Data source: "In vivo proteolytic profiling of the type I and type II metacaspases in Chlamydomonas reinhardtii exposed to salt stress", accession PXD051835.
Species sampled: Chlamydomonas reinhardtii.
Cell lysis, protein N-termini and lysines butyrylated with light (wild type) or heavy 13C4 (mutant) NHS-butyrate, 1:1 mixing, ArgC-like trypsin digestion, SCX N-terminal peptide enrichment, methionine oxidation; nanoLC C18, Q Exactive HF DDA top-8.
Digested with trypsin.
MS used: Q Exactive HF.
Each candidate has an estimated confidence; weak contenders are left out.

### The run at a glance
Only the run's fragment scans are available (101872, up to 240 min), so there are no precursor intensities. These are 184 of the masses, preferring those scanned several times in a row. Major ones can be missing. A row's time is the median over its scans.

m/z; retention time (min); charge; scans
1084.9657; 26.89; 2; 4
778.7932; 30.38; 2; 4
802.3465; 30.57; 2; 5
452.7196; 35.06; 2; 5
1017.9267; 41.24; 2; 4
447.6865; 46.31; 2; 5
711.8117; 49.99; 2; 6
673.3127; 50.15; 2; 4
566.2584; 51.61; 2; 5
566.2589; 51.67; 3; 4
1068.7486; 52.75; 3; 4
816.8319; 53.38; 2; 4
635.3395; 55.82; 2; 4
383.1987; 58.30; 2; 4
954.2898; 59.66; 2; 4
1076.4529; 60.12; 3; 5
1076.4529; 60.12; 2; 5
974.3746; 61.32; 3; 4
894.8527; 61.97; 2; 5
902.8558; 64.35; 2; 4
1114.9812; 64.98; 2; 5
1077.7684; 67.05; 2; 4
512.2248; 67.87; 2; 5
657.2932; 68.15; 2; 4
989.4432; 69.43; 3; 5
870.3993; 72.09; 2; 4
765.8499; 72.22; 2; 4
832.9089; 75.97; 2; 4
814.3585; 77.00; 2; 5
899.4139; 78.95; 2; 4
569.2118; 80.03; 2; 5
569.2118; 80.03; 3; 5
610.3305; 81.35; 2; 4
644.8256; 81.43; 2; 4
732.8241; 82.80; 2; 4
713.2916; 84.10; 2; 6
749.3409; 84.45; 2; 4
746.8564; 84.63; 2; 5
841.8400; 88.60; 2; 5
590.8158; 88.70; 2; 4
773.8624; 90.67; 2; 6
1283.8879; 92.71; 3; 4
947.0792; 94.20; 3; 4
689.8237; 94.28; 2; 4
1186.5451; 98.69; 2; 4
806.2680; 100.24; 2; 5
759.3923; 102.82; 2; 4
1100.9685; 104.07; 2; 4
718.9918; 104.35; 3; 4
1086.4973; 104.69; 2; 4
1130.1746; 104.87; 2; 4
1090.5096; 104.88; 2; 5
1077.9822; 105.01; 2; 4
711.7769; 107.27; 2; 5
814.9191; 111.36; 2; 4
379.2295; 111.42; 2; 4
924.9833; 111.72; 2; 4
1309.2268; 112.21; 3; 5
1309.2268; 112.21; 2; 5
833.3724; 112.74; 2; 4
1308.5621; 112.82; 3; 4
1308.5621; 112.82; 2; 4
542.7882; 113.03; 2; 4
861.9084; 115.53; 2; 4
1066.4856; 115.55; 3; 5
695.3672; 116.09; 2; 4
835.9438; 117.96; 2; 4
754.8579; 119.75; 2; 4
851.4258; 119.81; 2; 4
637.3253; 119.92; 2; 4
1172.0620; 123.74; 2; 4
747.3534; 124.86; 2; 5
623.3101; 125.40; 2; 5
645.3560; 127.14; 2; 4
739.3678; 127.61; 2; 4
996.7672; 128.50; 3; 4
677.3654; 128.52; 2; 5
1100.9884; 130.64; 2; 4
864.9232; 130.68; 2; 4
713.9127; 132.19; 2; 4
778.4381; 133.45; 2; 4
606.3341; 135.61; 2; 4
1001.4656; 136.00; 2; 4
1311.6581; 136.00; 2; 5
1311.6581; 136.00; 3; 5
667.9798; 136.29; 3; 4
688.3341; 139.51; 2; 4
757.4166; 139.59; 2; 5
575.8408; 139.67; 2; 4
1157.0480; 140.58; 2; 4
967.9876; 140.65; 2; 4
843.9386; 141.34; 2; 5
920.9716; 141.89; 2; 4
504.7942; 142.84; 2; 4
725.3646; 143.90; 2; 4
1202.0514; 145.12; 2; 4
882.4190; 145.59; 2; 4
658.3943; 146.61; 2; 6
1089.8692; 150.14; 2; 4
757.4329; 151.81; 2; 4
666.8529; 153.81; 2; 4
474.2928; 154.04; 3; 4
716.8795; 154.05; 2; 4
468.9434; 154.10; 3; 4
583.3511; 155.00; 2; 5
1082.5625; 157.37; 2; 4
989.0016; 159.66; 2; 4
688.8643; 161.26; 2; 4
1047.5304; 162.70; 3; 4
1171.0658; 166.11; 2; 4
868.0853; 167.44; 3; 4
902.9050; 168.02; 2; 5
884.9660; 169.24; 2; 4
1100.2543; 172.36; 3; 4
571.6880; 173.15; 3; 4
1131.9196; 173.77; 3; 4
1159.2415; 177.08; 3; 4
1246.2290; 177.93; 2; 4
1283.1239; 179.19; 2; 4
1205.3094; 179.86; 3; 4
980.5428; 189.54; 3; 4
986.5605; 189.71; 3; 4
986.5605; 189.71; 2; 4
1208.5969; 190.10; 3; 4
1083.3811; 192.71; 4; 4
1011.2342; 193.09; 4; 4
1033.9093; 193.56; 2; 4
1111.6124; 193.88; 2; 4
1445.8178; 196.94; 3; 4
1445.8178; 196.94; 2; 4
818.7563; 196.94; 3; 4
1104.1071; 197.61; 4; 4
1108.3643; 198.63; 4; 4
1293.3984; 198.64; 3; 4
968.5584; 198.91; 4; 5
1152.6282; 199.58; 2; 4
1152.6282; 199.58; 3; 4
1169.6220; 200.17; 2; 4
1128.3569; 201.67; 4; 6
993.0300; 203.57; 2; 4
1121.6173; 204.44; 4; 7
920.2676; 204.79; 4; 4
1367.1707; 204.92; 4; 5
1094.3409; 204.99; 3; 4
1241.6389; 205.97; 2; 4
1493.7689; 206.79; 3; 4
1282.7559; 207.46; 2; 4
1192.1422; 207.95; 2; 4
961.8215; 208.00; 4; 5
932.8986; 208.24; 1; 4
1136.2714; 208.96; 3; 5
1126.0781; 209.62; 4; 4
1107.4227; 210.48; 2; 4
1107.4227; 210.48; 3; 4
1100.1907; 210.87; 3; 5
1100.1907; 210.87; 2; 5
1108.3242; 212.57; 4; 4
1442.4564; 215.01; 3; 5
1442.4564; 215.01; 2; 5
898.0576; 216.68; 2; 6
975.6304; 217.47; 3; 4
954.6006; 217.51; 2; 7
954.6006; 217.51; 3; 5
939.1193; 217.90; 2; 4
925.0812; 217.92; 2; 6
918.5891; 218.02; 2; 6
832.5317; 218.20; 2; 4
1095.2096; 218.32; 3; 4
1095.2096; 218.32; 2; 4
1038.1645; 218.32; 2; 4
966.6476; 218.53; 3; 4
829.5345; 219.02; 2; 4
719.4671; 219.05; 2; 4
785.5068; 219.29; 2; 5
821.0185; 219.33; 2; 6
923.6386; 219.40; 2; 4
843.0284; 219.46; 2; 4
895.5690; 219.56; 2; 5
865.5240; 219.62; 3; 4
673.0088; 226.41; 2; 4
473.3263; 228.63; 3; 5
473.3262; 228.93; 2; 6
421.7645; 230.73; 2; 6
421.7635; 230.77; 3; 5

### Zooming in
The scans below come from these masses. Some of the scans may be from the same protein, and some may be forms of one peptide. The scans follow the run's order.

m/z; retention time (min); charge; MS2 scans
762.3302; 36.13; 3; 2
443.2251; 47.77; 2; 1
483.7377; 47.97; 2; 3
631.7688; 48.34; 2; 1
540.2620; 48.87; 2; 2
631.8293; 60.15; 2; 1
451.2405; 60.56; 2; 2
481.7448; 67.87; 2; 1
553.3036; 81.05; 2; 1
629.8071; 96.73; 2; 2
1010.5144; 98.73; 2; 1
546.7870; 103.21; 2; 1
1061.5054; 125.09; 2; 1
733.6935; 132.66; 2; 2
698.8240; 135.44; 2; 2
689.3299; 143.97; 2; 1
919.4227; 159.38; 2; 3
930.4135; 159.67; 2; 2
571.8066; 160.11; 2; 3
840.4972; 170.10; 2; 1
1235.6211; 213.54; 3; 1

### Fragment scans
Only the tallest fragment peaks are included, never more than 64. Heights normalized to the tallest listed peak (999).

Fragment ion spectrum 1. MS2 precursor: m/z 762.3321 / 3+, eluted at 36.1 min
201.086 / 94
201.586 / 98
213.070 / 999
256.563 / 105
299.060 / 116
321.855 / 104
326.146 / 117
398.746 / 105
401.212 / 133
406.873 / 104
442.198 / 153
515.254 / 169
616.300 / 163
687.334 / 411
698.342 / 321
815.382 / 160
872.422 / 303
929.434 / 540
Proposed peptide: AGGGGAAAAGGADGGGDDAGGGAATNPER
Match probability: 0.90
Peak assignments:
401.212	y3
442.198	b7
515.254	y4
616.300	y5
687.334	y6
815.382	y8
872.422	y9
929.434	y10

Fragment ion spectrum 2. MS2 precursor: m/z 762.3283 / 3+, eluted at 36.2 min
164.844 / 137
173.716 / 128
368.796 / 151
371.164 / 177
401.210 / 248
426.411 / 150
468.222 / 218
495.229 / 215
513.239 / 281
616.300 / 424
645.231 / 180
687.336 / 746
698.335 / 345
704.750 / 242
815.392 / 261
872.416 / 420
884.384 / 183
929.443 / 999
The same precursor as scan 1 and at about the same time. Shared peaks include scan 1's y3, y5, y6, y8, y9 and y10.
Proposed peptide: AGGGGAAAAGGADGGGDDAGGGAATNPER
Match probability: 0.90
Peak assignments:
371.164	b6
401.210	y3
495.229	b8-H2O
513.239	b8
616.300	y5
687.336	y6
815.392	y8
872.416	y9
884.384	b13
929.443	y10

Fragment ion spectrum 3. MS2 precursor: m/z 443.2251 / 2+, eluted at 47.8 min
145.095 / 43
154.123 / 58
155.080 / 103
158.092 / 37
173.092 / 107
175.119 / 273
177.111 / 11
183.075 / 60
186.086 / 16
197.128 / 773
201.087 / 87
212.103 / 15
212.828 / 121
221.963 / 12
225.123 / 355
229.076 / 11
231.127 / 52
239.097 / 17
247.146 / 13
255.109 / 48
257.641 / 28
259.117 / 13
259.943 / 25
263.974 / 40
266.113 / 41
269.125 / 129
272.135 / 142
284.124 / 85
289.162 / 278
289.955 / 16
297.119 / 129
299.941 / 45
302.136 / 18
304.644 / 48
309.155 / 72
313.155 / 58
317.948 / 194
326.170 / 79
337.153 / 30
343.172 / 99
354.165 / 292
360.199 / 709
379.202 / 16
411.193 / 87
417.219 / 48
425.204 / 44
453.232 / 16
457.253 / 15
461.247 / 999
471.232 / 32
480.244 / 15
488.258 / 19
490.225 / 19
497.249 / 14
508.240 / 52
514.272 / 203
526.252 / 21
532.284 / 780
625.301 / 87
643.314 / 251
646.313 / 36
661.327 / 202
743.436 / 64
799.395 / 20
Proposed peptide: [Gln->pyro-Glu]-QLEATANR
Match probability: 0.99
Peak assignments:
145.095	internal AT-CO
155.080	internal AT-H2O
158.092	y1-NH3
173.092	internal AT
175.119	y1
183.075	internal EA-H2O
186.086	internal AN
197.128	a2
201.087	internal EA
225.123	b2
231.127	y4++
257.641	y5-H2O++
272.135	y2-NH3
284.124	internal EAT-H2O
289.162	y2
302.136	internal EAT
326.170	a3
343.172	y3-NH3
354.165	b3
360.199	y3
425.204	b4
461.247	y4
508.240	b5-H2O
514.272	y5-H2O
526.252	b5
532.284	y5
643.314	y6-H2O
661.327	y6

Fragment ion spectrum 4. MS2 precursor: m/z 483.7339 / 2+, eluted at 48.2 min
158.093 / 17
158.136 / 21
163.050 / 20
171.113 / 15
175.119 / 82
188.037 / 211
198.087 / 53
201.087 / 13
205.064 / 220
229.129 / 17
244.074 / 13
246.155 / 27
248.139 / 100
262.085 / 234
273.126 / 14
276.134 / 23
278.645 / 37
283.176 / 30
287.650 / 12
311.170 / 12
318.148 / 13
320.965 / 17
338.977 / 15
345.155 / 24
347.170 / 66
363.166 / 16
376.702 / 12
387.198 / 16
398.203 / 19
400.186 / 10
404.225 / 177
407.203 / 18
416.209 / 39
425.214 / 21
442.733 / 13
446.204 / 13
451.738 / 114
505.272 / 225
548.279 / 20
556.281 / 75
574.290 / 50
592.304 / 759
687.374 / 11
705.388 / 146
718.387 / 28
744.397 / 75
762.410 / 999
Proposed peptide: GM[Oxidation]GLSTGTAR
Match probability: 0.99
Peak assignments:
158.093	y1-NH3
171.113	internal GL
175.119	y1
198.087	b3-CH4SO
205.064	b2
229.129	y2-NH3
244.074	b3-H2O
246.155	y2
262.085	b3
287.650	y6-H2O++
311.170	b4-CH4SO
318.148	internal M[Oxidation]GL
387.198	y4-NH3
398.203	b5-CH4SO
404.225	y4
451.738	precursor-CH4SO++
505.272	y5
574.290	y6-H2O
592.304	y6
687.374	y7-H2O
705.388	y7
744.397	y8-H2O
762.410	y8

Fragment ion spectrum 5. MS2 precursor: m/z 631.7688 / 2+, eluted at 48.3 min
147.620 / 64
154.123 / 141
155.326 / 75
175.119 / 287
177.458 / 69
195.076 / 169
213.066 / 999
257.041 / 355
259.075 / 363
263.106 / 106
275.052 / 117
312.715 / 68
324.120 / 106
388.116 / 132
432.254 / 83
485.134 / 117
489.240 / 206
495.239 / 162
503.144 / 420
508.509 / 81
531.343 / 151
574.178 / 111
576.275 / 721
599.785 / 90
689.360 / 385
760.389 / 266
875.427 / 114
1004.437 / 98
Proposed peptide: [Gln->pyro-Glu]-QM[Oxidation]EDALSGQER
Match probability: 0.99
Peak assignments:
175.119	y1
195.076	b2-CH4SO
259.075	b2
324.120	b3-CH4SO
388.116	b3
485.134	b4-H2O
489.240	y4
503.144	b4
574.178	b5
576.275	y5
689.360	y6
760.389	y7
875.427	y8

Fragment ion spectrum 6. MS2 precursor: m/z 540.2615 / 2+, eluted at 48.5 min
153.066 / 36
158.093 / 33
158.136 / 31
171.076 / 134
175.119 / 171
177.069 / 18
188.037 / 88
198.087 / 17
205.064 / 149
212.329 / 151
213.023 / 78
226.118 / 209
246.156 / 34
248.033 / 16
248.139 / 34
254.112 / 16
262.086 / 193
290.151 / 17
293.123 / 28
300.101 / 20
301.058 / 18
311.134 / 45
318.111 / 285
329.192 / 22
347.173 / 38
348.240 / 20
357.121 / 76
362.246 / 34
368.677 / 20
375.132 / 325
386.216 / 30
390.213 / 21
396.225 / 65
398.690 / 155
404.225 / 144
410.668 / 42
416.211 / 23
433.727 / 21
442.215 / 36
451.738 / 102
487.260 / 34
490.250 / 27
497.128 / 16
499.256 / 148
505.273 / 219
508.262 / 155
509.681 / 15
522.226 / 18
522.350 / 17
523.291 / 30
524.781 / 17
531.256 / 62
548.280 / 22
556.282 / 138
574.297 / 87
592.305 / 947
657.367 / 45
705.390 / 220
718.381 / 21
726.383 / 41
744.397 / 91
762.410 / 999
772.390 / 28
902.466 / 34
Against scan 4, this peptide measures about 113.06 Da heavier. Recurring here: that scan's y1, y2, y4, y5, y6, y7 and y8. Moved by the same mass: that scan's b2 to 318.111 (b3 here), b3 to 375.132 (b4 here).
Proposed peptide: [Acetyl]-AGM[Oxidation]GLSTGTAR
Match probability: 0.99
Peak assignments:
153.066	b2-H2O
158.093	y1-NH3
171.076	b2
175.119	y1
177.069	internal GM[Oxidation]-CO
205.064	internal GM[Oxidation]
246.156	y2
254.112	b3-CH4SO
262.086	internal GM[Oxidation]G
300.101	b3-H2O
311.134	b4-CH4SO
318.111	b3
329.192	y3-H2O
357.121	b4-H2O
375.132	b4
386.216	y4-H2O
404.225	y4
487.260	y5-H2O
505.273	y5
508.262	precursor-CH4SO++
531.256	precursor-H2O++
574.297	y6-H2O
592.305	y6
705.390	y7
744.397	y8-H2O
762.410	y8
902.466	y10-CH4SO

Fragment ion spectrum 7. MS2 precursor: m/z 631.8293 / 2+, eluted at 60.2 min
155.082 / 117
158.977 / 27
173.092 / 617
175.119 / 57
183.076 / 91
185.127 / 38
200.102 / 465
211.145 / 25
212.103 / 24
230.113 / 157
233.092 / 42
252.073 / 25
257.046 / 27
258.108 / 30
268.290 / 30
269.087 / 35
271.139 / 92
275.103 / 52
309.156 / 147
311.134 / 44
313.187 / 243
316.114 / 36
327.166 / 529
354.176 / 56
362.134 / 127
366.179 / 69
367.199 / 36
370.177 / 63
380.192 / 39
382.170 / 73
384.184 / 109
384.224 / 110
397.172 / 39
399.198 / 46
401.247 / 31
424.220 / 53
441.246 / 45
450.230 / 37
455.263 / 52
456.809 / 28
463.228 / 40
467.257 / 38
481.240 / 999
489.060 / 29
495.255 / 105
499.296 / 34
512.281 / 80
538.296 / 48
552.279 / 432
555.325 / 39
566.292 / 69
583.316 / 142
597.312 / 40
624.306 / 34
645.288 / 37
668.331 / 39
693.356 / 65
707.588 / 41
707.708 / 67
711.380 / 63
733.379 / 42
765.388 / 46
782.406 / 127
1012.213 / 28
Proposed peptide: AQLAQAQAPGPGPG
Match probability: 0.99
Peak assignments:
155.082	y2-H2O
173.092	y2
183.076	b2-NH3
185.127	internal LA
200.102	b2
212.103	y3-H2O
230.113	y3
271.139	internal AQA
309.156	y4-H2O
313.187	b3
327.166	y4
354.176	internal QAPG
367.199	b4-NH3
384.184	y5
384.224	b4
399.198	internal AQAQ
441.246	internal QLAQ
481.240	y6
495.255	b5-NH3
512.281	b5
552.279	y7
555.325	a6
566.292	b6-NH3
583.316	b6
693.356	b7-H2O
711.380	b7
765.388	b8-NH3
782.406	b8

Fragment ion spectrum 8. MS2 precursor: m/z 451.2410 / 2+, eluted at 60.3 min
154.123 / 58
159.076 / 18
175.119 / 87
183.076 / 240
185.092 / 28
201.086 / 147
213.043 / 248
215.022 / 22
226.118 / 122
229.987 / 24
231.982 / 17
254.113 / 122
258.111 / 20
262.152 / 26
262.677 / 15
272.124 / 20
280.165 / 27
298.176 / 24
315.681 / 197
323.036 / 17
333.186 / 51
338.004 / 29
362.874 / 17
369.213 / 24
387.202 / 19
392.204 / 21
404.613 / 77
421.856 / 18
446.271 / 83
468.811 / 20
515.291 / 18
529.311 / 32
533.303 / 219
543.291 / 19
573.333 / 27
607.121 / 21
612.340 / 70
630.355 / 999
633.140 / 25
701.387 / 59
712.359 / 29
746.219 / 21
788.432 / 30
Proposed peptide: [Acetyl]-ASAPSLASR
Match probability: 0.99
Peak assignments:
159.076	internal SA
175.119	y1
183.076	b2-H2O
185.092	internal PS
201.086	b2
254.113	b3-H2O
262.152	y2
272.124	b3
280.165	internal PSL-H2O
298.176	internal PSL
315.681	y6++
333.186	y3
369.213	internal APSL
446.271	y4
515.291	y5-H2O
533.303	y5
612.340	y6-H2O
630.355	y6
701.387	y7
788.432	y8

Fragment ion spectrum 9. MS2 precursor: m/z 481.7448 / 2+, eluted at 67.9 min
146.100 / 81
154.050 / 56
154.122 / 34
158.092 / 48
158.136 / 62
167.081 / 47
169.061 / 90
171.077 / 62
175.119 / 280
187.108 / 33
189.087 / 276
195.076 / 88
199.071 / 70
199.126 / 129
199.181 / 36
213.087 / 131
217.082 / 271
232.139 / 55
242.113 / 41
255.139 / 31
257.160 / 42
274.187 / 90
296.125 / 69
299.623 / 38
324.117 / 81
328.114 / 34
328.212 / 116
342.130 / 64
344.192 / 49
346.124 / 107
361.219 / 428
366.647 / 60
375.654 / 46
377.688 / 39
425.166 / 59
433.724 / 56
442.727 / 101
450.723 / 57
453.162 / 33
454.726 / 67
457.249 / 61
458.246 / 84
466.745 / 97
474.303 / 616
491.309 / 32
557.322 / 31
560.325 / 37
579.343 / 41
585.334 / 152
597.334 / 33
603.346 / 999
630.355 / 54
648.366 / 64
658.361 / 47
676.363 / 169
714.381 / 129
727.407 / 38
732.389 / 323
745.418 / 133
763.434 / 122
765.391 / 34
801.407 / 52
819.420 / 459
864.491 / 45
Proposed peptide: [Acetyl]-TSEELSVR
Match probability: 0.99
Peak assignments:
158.092	y1-NH3
175.119	y1
187.108	internal SV
189.087	internal SE-CO
199.071	internal SE-H2O
213.087	b2-H2O
217.082	internal SE
257.160	y2-NH3
274.187	y2
328.114	internal SEE-H2O
342.130	b3-H2O
344.192	y3-NH3
346.124	internal SEE
361.219	y3
474.303	y4
585.334	y5-H2O
603.346	y5
714.381	y6-H2O
732.389	y6
801.407	y7-H2O
819.420	y7

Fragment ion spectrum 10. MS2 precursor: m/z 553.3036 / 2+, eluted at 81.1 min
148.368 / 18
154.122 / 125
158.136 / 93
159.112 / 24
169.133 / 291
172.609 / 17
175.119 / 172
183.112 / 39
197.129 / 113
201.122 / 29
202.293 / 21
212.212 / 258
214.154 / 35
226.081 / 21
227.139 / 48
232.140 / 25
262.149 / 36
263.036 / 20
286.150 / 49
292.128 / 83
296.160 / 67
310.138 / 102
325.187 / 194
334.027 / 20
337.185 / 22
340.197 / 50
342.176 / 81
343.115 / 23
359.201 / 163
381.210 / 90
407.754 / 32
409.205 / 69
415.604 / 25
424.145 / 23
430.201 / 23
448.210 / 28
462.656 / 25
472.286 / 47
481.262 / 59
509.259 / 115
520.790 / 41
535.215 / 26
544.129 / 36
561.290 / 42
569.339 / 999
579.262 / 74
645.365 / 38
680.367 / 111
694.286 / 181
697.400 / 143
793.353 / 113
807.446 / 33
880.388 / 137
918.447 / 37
Proposed peptide: [Gln->pyro-Glu]-QTPVQPLPSR
Match probability: 0.99
Peak assignments:
169.133	internal PV-CO
175.119	y1
197.129	internal PV
262.149	y2
292.128	b3-H2O
310.138	b3
325.187	internal PVQ
340.197	y6-H2O++
342.176	y3-NH3
359.201	y3
381.210	a4
409.205	b4
472.286	y4
569.339	y5
680.367	y6-NH3
697.400	y6

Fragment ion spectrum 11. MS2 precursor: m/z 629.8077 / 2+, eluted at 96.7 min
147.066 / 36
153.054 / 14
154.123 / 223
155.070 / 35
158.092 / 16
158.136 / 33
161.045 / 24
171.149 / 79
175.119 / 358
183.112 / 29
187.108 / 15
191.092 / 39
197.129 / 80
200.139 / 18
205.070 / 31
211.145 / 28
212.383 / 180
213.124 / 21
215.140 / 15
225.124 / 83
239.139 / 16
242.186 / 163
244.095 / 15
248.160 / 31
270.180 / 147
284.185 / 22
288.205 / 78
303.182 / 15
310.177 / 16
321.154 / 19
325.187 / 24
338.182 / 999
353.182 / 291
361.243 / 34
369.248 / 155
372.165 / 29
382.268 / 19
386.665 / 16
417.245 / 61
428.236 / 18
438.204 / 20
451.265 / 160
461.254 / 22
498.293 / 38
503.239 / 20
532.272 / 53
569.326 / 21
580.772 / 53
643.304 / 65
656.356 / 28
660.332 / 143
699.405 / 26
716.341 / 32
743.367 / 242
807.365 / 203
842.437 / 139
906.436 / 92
Proposed peptide: [Gln->pyro-Glu]-QLQVM[Oxidation]QDELR
Match probability: 0.99
Peak assignments:
158.092	y1-NH3
175.119	y1
197.129	a2
225.124	b2
288.205	y2
325.187	a3
353.182	b3
417.245	y3
532.272	y4
643.304	y5-NH3
660.332	y5
743.367	y6-CH4SO
807.365	y6
842.437	y7-CH4SO
906.436	y7

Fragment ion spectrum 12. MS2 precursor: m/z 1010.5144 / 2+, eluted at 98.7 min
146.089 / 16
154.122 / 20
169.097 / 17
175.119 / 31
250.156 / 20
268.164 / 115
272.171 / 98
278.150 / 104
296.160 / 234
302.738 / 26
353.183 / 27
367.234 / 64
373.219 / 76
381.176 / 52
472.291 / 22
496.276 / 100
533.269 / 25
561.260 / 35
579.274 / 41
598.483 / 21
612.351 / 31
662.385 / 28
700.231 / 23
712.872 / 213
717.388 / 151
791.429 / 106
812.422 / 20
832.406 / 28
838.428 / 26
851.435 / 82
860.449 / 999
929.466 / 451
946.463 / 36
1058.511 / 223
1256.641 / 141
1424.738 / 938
Proposed peptide: QTAPPTPAK[Butyryl]EPDSGTVTPR
Match probability: 0.90
Peak assignments:
169.097	internal AP
175.119	y1
272.171	y2
278.150	internal PPT-H2O
296.160	internal PPT
367.234	internal PAK[Butyryl]
373.219	y3
381.176	b4-NH3
472.291	y4
496.276	internal PAK[Butyryl]E
579.274	b6-NH3
612.351	y6-H2O
662.385	internal PPTPAK[Butyryl]
712.872	y13++
717.388	y7
851.435	y16-H2O++
860.449	y16++
929.466	y9
1058.511	y10
1256.641	y11
1424.738	y13

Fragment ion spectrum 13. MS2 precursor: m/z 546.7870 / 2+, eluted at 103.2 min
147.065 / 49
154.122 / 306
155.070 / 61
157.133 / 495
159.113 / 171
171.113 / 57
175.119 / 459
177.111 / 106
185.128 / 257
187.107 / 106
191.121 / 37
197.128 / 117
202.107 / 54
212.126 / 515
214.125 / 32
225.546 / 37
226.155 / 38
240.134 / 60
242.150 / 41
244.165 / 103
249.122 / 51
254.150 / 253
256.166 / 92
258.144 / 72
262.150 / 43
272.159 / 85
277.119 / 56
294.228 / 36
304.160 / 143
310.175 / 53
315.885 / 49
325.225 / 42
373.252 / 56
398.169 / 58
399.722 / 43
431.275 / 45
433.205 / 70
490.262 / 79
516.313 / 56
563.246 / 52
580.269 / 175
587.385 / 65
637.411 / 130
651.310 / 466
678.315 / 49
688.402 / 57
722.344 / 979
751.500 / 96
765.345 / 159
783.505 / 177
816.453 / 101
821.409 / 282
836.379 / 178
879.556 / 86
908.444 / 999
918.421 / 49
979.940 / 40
Proposed peptide: ALSVAAFEER
Match probability: 0.99
Peak assignments:
157.133	a2
159.113	internal SV-CO
171.113	internal VA
175.119	y1
185.128	b2
187.107	internal SV
240.134	internal SVA-H2O
242.150	internal VAA
244.165	a3
249.122	internal FE-CO
254.150	b3-H2O
258.144	internal SVA
272.159	b3
277.119	internal FE
304.160	y2
433.205	y3
563.246	y4-NH3
580.269	y4
651.310	y5
722.344	y6
821.409	y7
908.444	y8

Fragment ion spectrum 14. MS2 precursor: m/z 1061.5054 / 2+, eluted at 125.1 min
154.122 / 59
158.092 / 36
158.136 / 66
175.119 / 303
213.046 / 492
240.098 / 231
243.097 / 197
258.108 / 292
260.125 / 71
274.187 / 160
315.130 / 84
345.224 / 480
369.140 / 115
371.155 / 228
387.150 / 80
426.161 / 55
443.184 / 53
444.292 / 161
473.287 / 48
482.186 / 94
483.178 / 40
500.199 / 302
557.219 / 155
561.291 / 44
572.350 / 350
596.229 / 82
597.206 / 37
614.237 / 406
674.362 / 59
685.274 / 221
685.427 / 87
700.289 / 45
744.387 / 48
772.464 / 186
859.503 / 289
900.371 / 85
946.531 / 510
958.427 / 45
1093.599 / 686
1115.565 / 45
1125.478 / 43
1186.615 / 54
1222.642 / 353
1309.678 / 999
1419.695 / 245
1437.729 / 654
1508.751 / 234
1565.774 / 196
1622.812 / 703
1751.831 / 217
Proposed peptide: [Acetyl]-AEQEGGAQSEFSSSIQVAVR
Match probability: 0.99
Peak assignments:
158.092	y1-NH3
175.119	y1
240.098	internal EQ-H2O
243.097	b2
258.108	internal EQ
274.187	y2
315.130	internal QEG
345.224	y3
369.140	internal EQE-H2O
371.155	b3
387.150	internal EQE
444.292	y4
482.186	b4-H2O
500.199	b4
557.219	b5
572.350	y5
596.229	b6-H2O
614.237	b6
685.274	b7
772.464	y7
859.503	y8
900.371	b9
946.531	y9
1093.599	y10
1222.642	y11
1309.678	y12
1437.729	y13
1622.812	y16

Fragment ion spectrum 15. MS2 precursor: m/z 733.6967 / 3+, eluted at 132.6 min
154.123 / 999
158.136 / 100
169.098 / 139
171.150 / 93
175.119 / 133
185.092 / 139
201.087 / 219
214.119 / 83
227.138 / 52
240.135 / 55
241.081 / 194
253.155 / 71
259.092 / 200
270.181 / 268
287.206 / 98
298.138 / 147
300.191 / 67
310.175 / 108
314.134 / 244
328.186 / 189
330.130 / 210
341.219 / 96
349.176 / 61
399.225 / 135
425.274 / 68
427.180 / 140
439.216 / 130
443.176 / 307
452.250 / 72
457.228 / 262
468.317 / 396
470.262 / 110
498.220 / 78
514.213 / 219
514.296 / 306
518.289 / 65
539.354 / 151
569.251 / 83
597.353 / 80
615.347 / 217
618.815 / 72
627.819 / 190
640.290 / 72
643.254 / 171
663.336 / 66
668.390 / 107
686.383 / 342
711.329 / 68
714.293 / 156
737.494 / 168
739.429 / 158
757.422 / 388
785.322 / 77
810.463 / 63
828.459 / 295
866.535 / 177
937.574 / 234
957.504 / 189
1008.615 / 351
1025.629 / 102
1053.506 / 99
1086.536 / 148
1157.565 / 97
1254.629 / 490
Proposed peptide: no confident match

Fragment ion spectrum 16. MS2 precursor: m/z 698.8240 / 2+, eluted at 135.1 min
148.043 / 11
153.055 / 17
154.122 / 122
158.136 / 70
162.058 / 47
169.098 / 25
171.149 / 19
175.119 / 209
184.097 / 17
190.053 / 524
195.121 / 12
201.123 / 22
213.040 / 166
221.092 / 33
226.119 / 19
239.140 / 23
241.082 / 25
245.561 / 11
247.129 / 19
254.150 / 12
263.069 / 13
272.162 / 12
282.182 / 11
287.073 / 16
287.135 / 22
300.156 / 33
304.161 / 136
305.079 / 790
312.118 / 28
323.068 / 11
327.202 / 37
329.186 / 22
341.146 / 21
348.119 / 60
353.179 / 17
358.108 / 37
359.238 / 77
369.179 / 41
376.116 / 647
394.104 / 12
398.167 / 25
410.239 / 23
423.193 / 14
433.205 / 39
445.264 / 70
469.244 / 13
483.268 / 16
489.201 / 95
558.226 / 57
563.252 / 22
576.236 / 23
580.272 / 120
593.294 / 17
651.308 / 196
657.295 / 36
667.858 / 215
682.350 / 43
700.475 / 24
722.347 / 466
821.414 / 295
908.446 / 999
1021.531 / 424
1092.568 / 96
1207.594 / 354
Against scan 13, the neutral mass is about 304.07 Da heavier. Shared peaks include that scan's y1, y2, y3, y4, y5, y6, y7 and y8. Moved by the same mass: that scan's b2 to 489.201 (b4 here), b3 to 576.236 (b5 here).
Proposed peptide: [Acetyl]-M[Oxidation]DALSVAAFEER
Match probability: 0.99
Peak assignments:
162.058	a1
175.119	y1
190.053	b1
201.123	internal LS
241.082	b2-CH4SO
254.150	internal ALS-H2O
272.162	internal ALS
287.073	b2-H2O
287.135	y2-NH3
300.156	internal DAL
304.161	y2
305.079	b2
312.118	b3-CH4SO
348.119	a3
358.108	b3-H2O
376.116	b3
433.205	y3
489.201	b4
558.226	b5-H2O
576.236	b5
580.272	y4
651.308	y5
657.295	b6-H2O
722.347	y6
821.414	y7
908.446	y8
1021.531	y9
1092.568	y10
1207.594	y11

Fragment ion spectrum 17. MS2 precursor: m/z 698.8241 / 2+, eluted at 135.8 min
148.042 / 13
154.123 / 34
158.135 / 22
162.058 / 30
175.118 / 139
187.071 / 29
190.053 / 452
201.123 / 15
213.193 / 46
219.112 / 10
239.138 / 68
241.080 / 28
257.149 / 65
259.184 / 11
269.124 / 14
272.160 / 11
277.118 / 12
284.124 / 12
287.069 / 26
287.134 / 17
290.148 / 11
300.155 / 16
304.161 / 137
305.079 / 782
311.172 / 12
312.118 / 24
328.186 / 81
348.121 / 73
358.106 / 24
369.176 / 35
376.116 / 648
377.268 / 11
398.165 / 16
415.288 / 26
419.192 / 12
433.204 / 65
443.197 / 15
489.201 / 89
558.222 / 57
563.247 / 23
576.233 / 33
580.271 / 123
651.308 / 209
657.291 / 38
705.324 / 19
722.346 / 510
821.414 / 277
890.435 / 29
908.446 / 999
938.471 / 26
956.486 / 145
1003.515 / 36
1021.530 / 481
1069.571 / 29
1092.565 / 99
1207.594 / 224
Same precursor as scan 16. The peaks in common include scan 16's y4, y5, y6, y7, y8, y9, y10 and y11.
Proposed peptide: [Acetyl]-M[Oxidation]DALSVAAFEER
Match probability: 0.99
Peak assignments:
162.058	a1
175.118	y1
187.071	internal DA
190.053	b1
201.123	internal LS
219.112	internal AF
241.080	b2-CH4SO
272.160	internal ALS
277.118	internal FE
287.069	b2-H2O
287.134	y2-NH3
290.148	internal AAF
300.155	internal DAL
304.161	y2
305.079	b2
312.118	b3-CH4SO
348.121	a3
358.106	b3-H2O
376.116	b3
419.192	internal AAFE
433.204	y3
489.201	b4
558.222	b5-H2O
563.247	y4-NH3
576.233	b5
580.271	y4
651.308	y5
657.291	b6-H2O
705.324	y6-NH3
722.346	y6
821.414	y7
890.435	y8-H2O
908.446	y8
1003.515	y9-H2O
1021.530	y9
1092.565	y10
1207.594	y11

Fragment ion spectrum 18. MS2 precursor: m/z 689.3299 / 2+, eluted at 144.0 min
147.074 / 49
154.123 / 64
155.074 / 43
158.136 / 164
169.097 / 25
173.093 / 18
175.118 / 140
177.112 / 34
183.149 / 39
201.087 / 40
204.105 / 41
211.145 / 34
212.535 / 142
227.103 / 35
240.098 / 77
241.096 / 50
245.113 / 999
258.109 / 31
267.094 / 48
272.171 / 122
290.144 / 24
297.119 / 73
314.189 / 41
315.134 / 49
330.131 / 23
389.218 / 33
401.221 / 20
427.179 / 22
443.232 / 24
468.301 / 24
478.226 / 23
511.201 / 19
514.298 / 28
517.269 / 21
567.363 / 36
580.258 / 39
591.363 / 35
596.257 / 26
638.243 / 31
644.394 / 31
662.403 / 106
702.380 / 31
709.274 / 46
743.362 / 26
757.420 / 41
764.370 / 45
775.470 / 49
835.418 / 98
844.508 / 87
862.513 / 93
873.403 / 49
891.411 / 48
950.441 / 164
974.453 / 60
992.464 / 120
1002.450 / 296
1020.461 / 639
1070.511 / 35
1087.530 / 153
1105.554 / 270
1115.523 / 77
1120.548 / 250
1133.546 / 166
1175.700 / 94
Proposed peptide: EQGLDAALAEIPE and a sodium ion in place of a proton (+21.982 Da), position not fixed by the fragments
Match probability: 0.90
Peak assignments:
183.149	internal IP-CO
211.145	internal IP
227.103	y2-H2O
240.098	b2-H2O
245.113	y2
258.109	b2
297.119	b3-H2O
580.258	y5
835.418	y8
950.441	y9
992.464	a10
1002.450	b10-H2O
1020.461	b10
1105.554	a11
1120.548	y11
1133.546	b11

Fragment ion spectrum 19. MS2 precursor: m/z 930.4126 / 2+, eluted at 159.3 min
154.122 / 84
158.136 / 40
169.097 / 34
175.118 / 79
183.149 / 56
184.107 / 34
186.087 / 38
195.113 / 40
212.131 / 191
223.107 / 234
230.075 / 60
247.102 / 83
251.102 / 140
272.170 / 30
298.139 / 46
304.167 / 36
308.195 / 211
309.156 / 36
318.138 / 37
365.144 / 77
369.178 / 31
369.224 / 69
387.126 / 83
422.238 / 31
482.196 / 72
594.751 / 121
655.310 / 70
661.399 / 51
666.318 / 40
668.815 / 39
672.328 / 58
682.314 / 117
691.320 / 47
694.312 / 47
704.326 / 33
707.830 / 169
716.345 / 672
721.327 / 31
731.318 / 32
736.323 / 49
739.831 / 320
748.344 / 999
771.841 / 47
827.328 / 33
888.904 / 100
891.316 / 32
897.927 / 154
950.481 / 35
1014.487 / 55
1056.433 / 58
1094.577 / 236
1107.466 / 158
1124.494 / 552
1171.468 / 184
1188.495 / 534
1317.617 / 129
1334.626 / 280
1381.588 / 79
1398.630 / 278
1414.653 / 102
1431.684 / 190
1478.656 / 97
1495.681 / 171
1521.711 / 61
Proposed peptide: SYNPPLPSIFM[Oxidation]DAAANN + a sodium ion in place of a proton (+21.982 Da) (site open)
Match probability: 0.40
Peak assignments:
223.107	a2
230.075	y2-NH3
247.102	y2
251.102	b2
308.195	internal PPL
309.156	internal NPP
318.138	y3
365.144	b3
422.238	internal NPPL
655.310	b6-NH3
672.328	b6
827.328	y8-CH4SO
891.316	y8
1124.494	y11-CH4SO
1171.468	y11-NH3
1188.495	y11
1334.626	y13-CH4SO
1381.588	y13-NH3
1398.630	y13
1431.684	y14-CH4SO
1478.656	y14-NH3
1495.681	y14

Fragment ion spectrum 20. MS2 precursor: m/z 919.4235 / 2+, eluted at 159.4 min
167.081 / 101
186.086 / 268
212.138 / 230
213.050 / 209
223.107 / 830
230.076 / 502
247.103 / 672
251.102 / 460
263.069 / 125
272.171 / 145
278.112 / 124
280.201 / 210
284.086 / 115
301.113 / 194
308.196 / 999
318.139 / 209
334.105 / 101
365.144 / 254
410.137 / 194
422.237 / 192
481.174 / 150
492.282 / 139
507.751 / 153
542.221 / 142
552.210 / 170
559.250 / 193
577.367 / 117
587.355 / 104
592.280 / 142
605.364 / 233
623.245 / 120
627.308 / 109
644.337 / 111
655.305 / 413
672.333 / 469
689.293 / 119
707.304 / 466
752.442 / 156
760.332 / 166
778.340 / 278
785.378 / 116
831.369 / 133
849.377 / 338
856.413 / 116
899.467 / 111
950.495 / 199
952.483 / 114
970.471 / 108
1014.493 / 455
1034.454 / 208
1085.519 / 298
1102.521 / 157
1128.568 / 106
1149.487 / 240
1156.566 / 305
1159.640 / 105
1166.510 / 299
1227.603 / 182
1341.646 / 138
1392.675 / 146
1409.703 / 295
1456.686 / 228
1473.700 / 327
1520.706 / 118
Proposed peptide: SYNPPLPSIFM[Oxidation]DAAANN
Match probability: 0.90
Peak assignments:
223.107	a2
230.076	y2-NH3
247.103	y2
251.102	b2
301.113	y3-NH3
308.196	internal PPL
318.139	y3
334.105	internal M[Oxidation]DA
365.144	b3
410.137	internal FM[Oxidation]D
422.237	internal NPPL
481.174	internal FM[Oxidation]DA
492.282	internal PPLPS
542.221	b5-NH3
559.250	b5
592.280	internal PSIFM[Oxidation]
605.364	internal PPLPSI
644.337	a6
655.305	b6-NH3
672.333	b6
707.304	internal PSIFM[Oxidation]D
856.413	b8
952.483	b9-NH3
1149.487	y11-NH3
1166.510	y11
1409.703	y14-CH4SO
1456.686	y14-NH3
1473.700	y14
1520.706	b14

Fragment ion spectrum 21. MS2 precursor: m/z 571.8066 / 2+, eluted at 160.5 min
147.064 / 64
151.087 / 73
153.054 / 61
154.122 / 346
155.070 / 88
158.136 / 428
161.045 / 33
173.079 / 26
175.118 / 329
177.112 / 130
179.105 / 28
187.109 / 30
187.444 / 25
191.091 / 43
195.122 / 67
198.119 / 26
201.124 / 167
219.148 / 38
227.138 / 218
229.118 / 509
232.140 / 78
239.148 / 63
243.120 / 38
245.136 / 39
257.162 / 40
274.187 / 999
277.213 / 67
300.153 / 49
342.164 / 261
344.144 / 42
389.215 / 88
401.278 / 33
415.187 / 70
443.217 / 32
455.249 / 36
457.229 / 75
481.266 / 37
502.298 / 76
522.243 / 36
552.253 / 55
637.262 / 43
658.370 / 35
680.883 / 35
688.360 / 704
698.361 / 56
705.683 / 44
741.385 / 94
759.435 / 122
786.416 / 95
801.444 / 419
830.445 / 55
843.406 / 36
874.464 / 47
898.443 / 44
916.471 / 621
Proposed peptide: [Acetyl]-ALDLDALDVR
Match probability: 0.99
Peak assignments:
175.118	y1
201.124	internal LD-CO
227.138	b2
229.118	internal LD
257.162	y2-NH3
274.187	y2
300.153	internal LDA
342.164	b3
344.144	internal DLD
389.215	y3
455.249	b4
457.229	internal LDLD
502.298	y4
688.360	y6
801.444	y7
916.471	y8

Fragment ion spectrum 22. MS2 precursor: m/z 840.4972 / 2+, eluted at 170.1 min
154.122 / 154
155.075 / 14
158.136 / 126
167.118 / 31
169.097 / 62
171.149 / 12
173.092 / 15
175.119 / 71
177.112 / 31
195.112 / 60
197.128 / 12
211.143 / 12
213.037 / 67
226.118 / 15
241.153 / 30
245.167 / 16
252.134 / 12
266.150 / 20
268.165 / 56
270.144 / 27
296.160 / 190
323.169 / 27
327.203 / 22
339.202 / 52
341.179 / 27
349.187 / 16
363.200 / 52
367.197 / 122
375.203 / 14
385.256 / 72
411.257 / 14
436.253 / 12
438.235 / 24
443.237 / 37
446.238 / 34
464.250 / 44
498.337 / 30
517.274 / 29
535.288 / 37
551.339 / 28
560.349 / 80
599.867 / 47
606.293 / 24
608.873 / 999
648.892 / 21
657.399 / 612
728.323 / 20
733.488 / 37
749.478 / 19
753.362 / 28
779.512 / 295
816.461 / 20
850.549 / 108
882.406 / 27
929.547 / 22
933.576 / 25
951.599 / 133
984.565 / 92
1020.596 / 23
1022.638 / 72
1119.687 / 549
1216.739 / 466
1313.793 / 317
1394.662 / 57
Proposed peptide: [Gln->pyro-Glu]-QLAAPPPATAPALLPLR
Match probability: 0.99
Peak assignments:
167.118	internal PP-CO
169.097	internal AP
173.092	internal AT
175.119	y1
195.112	internal PP
197.128	a2
211.143	internal LP
252.134	internal PAT-H2O
266.150	internal APP
268.165	a3
270.144	internal PAT
296.160	b3
339.202	a4
341.179	internal PATA
349.187	b4-H2O
363.200	internal APPP
367.197	b4
385.256	y3
436.253	a5
438.235	internal PPATA
446.238	b5-H2O
464.250	b5
498.337	y4
535.288	internal PPPATA
551.339	y11-H2O++
560.349	y11++
599.867	y12-H2O++
608.873	y12++
648.892	y13-NH3++
657.399	y13++
779.512	y7
850.549	y8
951.599	y9
1022.638	y10
1119.687	y11
1216.739	y12
1313.793	y13

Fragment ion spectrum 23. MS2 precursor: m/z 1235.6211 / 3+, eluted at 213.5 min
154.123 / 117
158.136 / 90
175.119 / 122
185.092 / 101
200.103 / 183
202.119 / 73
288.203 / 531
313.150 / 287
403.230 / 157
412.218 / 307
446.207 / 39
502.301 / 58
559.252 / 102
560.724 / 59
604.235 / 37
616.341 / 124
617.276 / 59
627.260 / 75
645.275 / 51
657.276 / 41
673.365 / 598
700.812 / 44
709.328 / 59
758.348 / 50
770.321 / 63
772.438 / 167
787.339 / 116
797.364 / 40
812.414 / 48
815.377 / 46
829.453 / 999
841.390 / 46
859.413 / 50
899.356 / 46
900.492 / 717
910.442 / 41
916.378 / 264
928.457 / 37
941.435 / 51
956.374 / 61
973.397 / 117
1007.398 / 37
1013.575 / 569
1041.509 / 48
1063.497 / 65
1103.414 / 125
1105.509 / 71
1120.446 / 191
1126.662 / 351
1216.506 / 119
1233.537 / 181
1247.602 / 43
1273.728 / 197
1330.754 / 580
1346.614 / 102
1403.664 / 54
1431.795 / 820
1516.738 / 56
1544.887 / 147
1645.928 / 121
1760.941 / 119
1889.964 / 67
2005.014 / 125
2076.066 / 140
Proposed peptide: [Acetyl]-AAQVM[Oxidation]NNEGM[Oxidation]LLAVLADEDTITGFLLAGVGNVDLR
Match probability: 0.99
Peak assignments:
175.119	y1
185.092	b2
200.103	internal AQ
202.119	y3++
288.203	y2
313.150	b3
403.230	y3
412.218	b4
446.207	internal AQVM[Oxidation]
502.301	y4
559.252	b5
616.341	y5
673.365	y6
770.321	b7-NH3
772.438	y7
787.339	b7
812.414	y8-NH3
829.453	y8
899.356	b8-NH3
900.492	y9
916.378	b8
956.374	b9-NH3
973.397	b9
1013.575	y10
1103.414	b10-NH3
1120.446	b10
1126.662	y11
1216.506	b11-NH3
1233.537	b11
1273.728	y12
1330.754	y13
1346.614	b12
1431.795	y14
1516.738	b14
1544.887	y15
1645.928	y16
1760.941	y17
2005.014	y19
2076.066	y20

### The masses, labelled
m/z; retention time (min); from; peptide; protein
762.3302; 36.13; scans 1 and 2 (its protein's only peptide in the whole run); AGGGGAAAAGGADGGGDDAGGGAATNPER; Uncharacterized protein (A0A2K3D9G6) (rests on one peptide)
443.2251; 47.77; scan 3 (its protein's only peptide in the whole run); [Gln->pyro-Glu]-QLEATANR; Uncharacterized protein (A0A2K3DCG6) (rests on one peptide)
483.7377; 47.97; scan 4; GM[Oxidation]GLSTGTAR; NADH dehydrogenase [ubiquinone] iron-sulfur protein 5 (Q6TH88)
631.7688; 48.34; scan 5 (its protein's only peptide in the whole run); [Gln->pyro-Glu]-QM[Oxidation]EDALSGQER; Uncharacterized protein (A0A2K3DMP2) (rests on one peptide)
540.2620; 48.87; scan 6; [Acetyl]-AGM[Oxidation]GLSTGTAR; NADH dehydrogenase [ubiquinone] iron-sulfur protein 5 (Q6TH88)
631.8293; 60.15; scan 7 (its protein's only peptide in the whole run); AQLAQAQAPGPGPG; Uncharacterized protein (A0A2K3CXH9) (rests on one peptide)
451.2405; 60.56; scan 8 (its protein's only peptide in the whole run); [Acetyl]-ASAPSLASR; Uncharacterized protein (A8HQJ9) (rests on one peptide)
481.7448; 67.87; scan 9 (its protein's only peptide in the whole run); [Acetyl]-TSEELSVR; Glucosamine 6-phosphate N-acetyltransferase (A8JHQ6) (rests on one peptide)
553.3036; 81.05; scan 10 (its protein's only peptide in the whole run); [Gln->pyro-Glu]-QTPVQPLPSR; Uncharacterized protein (A0A2K3DBD7) (rests on one peptide)
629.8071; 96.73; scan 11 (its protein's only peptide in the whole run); [Gln->pyro-Glu]-QLQVM[Oxidation]QDELR; Uncharacterized protein (A0A2K3DBW7) (rests on one peptide)
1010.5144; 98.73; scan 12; QTAPPTPAK[Butyryl]EPDSGTVTPR; CCR4-NOT transcription complex subunit 3 (A0A2K3DUR5)
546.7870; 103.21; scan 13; ALSVAAFEER; Uncharacterized protein (A0A2K3D8U2)
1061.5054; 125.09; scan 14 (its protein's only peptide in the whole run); [Acetyl]-AEQEGGAQSEFSSSIQVAVR; iar1 (rests on one peptide)
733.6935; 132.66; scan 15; unassigned; -
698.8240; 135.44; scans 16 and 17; [Acetyl]-M[Oxidation]DALSVAAFEER; Uncharacterized protein (A0A2K3D8U2)
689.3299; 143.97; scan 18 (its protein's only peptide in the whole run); EQGLDAALAEIPE, carrying a sodium ion in place of a proton (+21.982 Da) at an undetermined site; DOMON domain-containing protein (A0A2K3DNU6) (rests on one peptide)
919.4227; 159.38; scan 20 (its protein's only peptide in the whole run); SYNPPLPSIFM[Oxidation]DAAANN; GluTRBP (rests on one peptide)
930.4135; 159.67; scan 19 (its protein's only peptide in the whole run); SYNPPLPSIFM[Oxidation]DAAANN with a sodium ion in place of a proton (+21.982 Da) (unlocalised) (only a guess); GluTRBP, if the peptide is right (rests on one peptide)
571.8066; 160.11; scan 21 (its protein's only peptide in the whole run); [Acetyl]-ALDLDALDVR; Btz domain-containing protein (A0A2K3DBK7) (rests on one peptide)
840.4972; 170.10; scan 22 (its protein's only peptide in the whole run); [Gln->pyro-Glu]-QLAAPPPATAPALLPLR; Pherophorin domain-containing protein (A0A2K3DYH1) (rests on one peptide)
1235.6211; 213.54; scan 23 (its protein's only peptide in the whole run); [Acetyl]-AAQVM[Oxidation]NNEGM[Oxidation]LLAVLADEDTITGFLLAGVGNVDLR; V-type proton ATPase subunit F (A8HZ87) (rests on one peptide)

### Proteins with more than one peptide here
- Scans 4 and 6: 2 peptides of NADH dehydrogenase [ubiquinone] iron-sulfur protein 5 (CHLRE_12g511200v5, Q6TH88). These scans cover residues 2-12 of its 81 residues.
- Scans 13, 16 and 17: 2 peptides of Uncharacterized protein (CHLRE_11g482600v5, A0A2K3D8U2). These scans cover residues 1-12 of its 93 residues.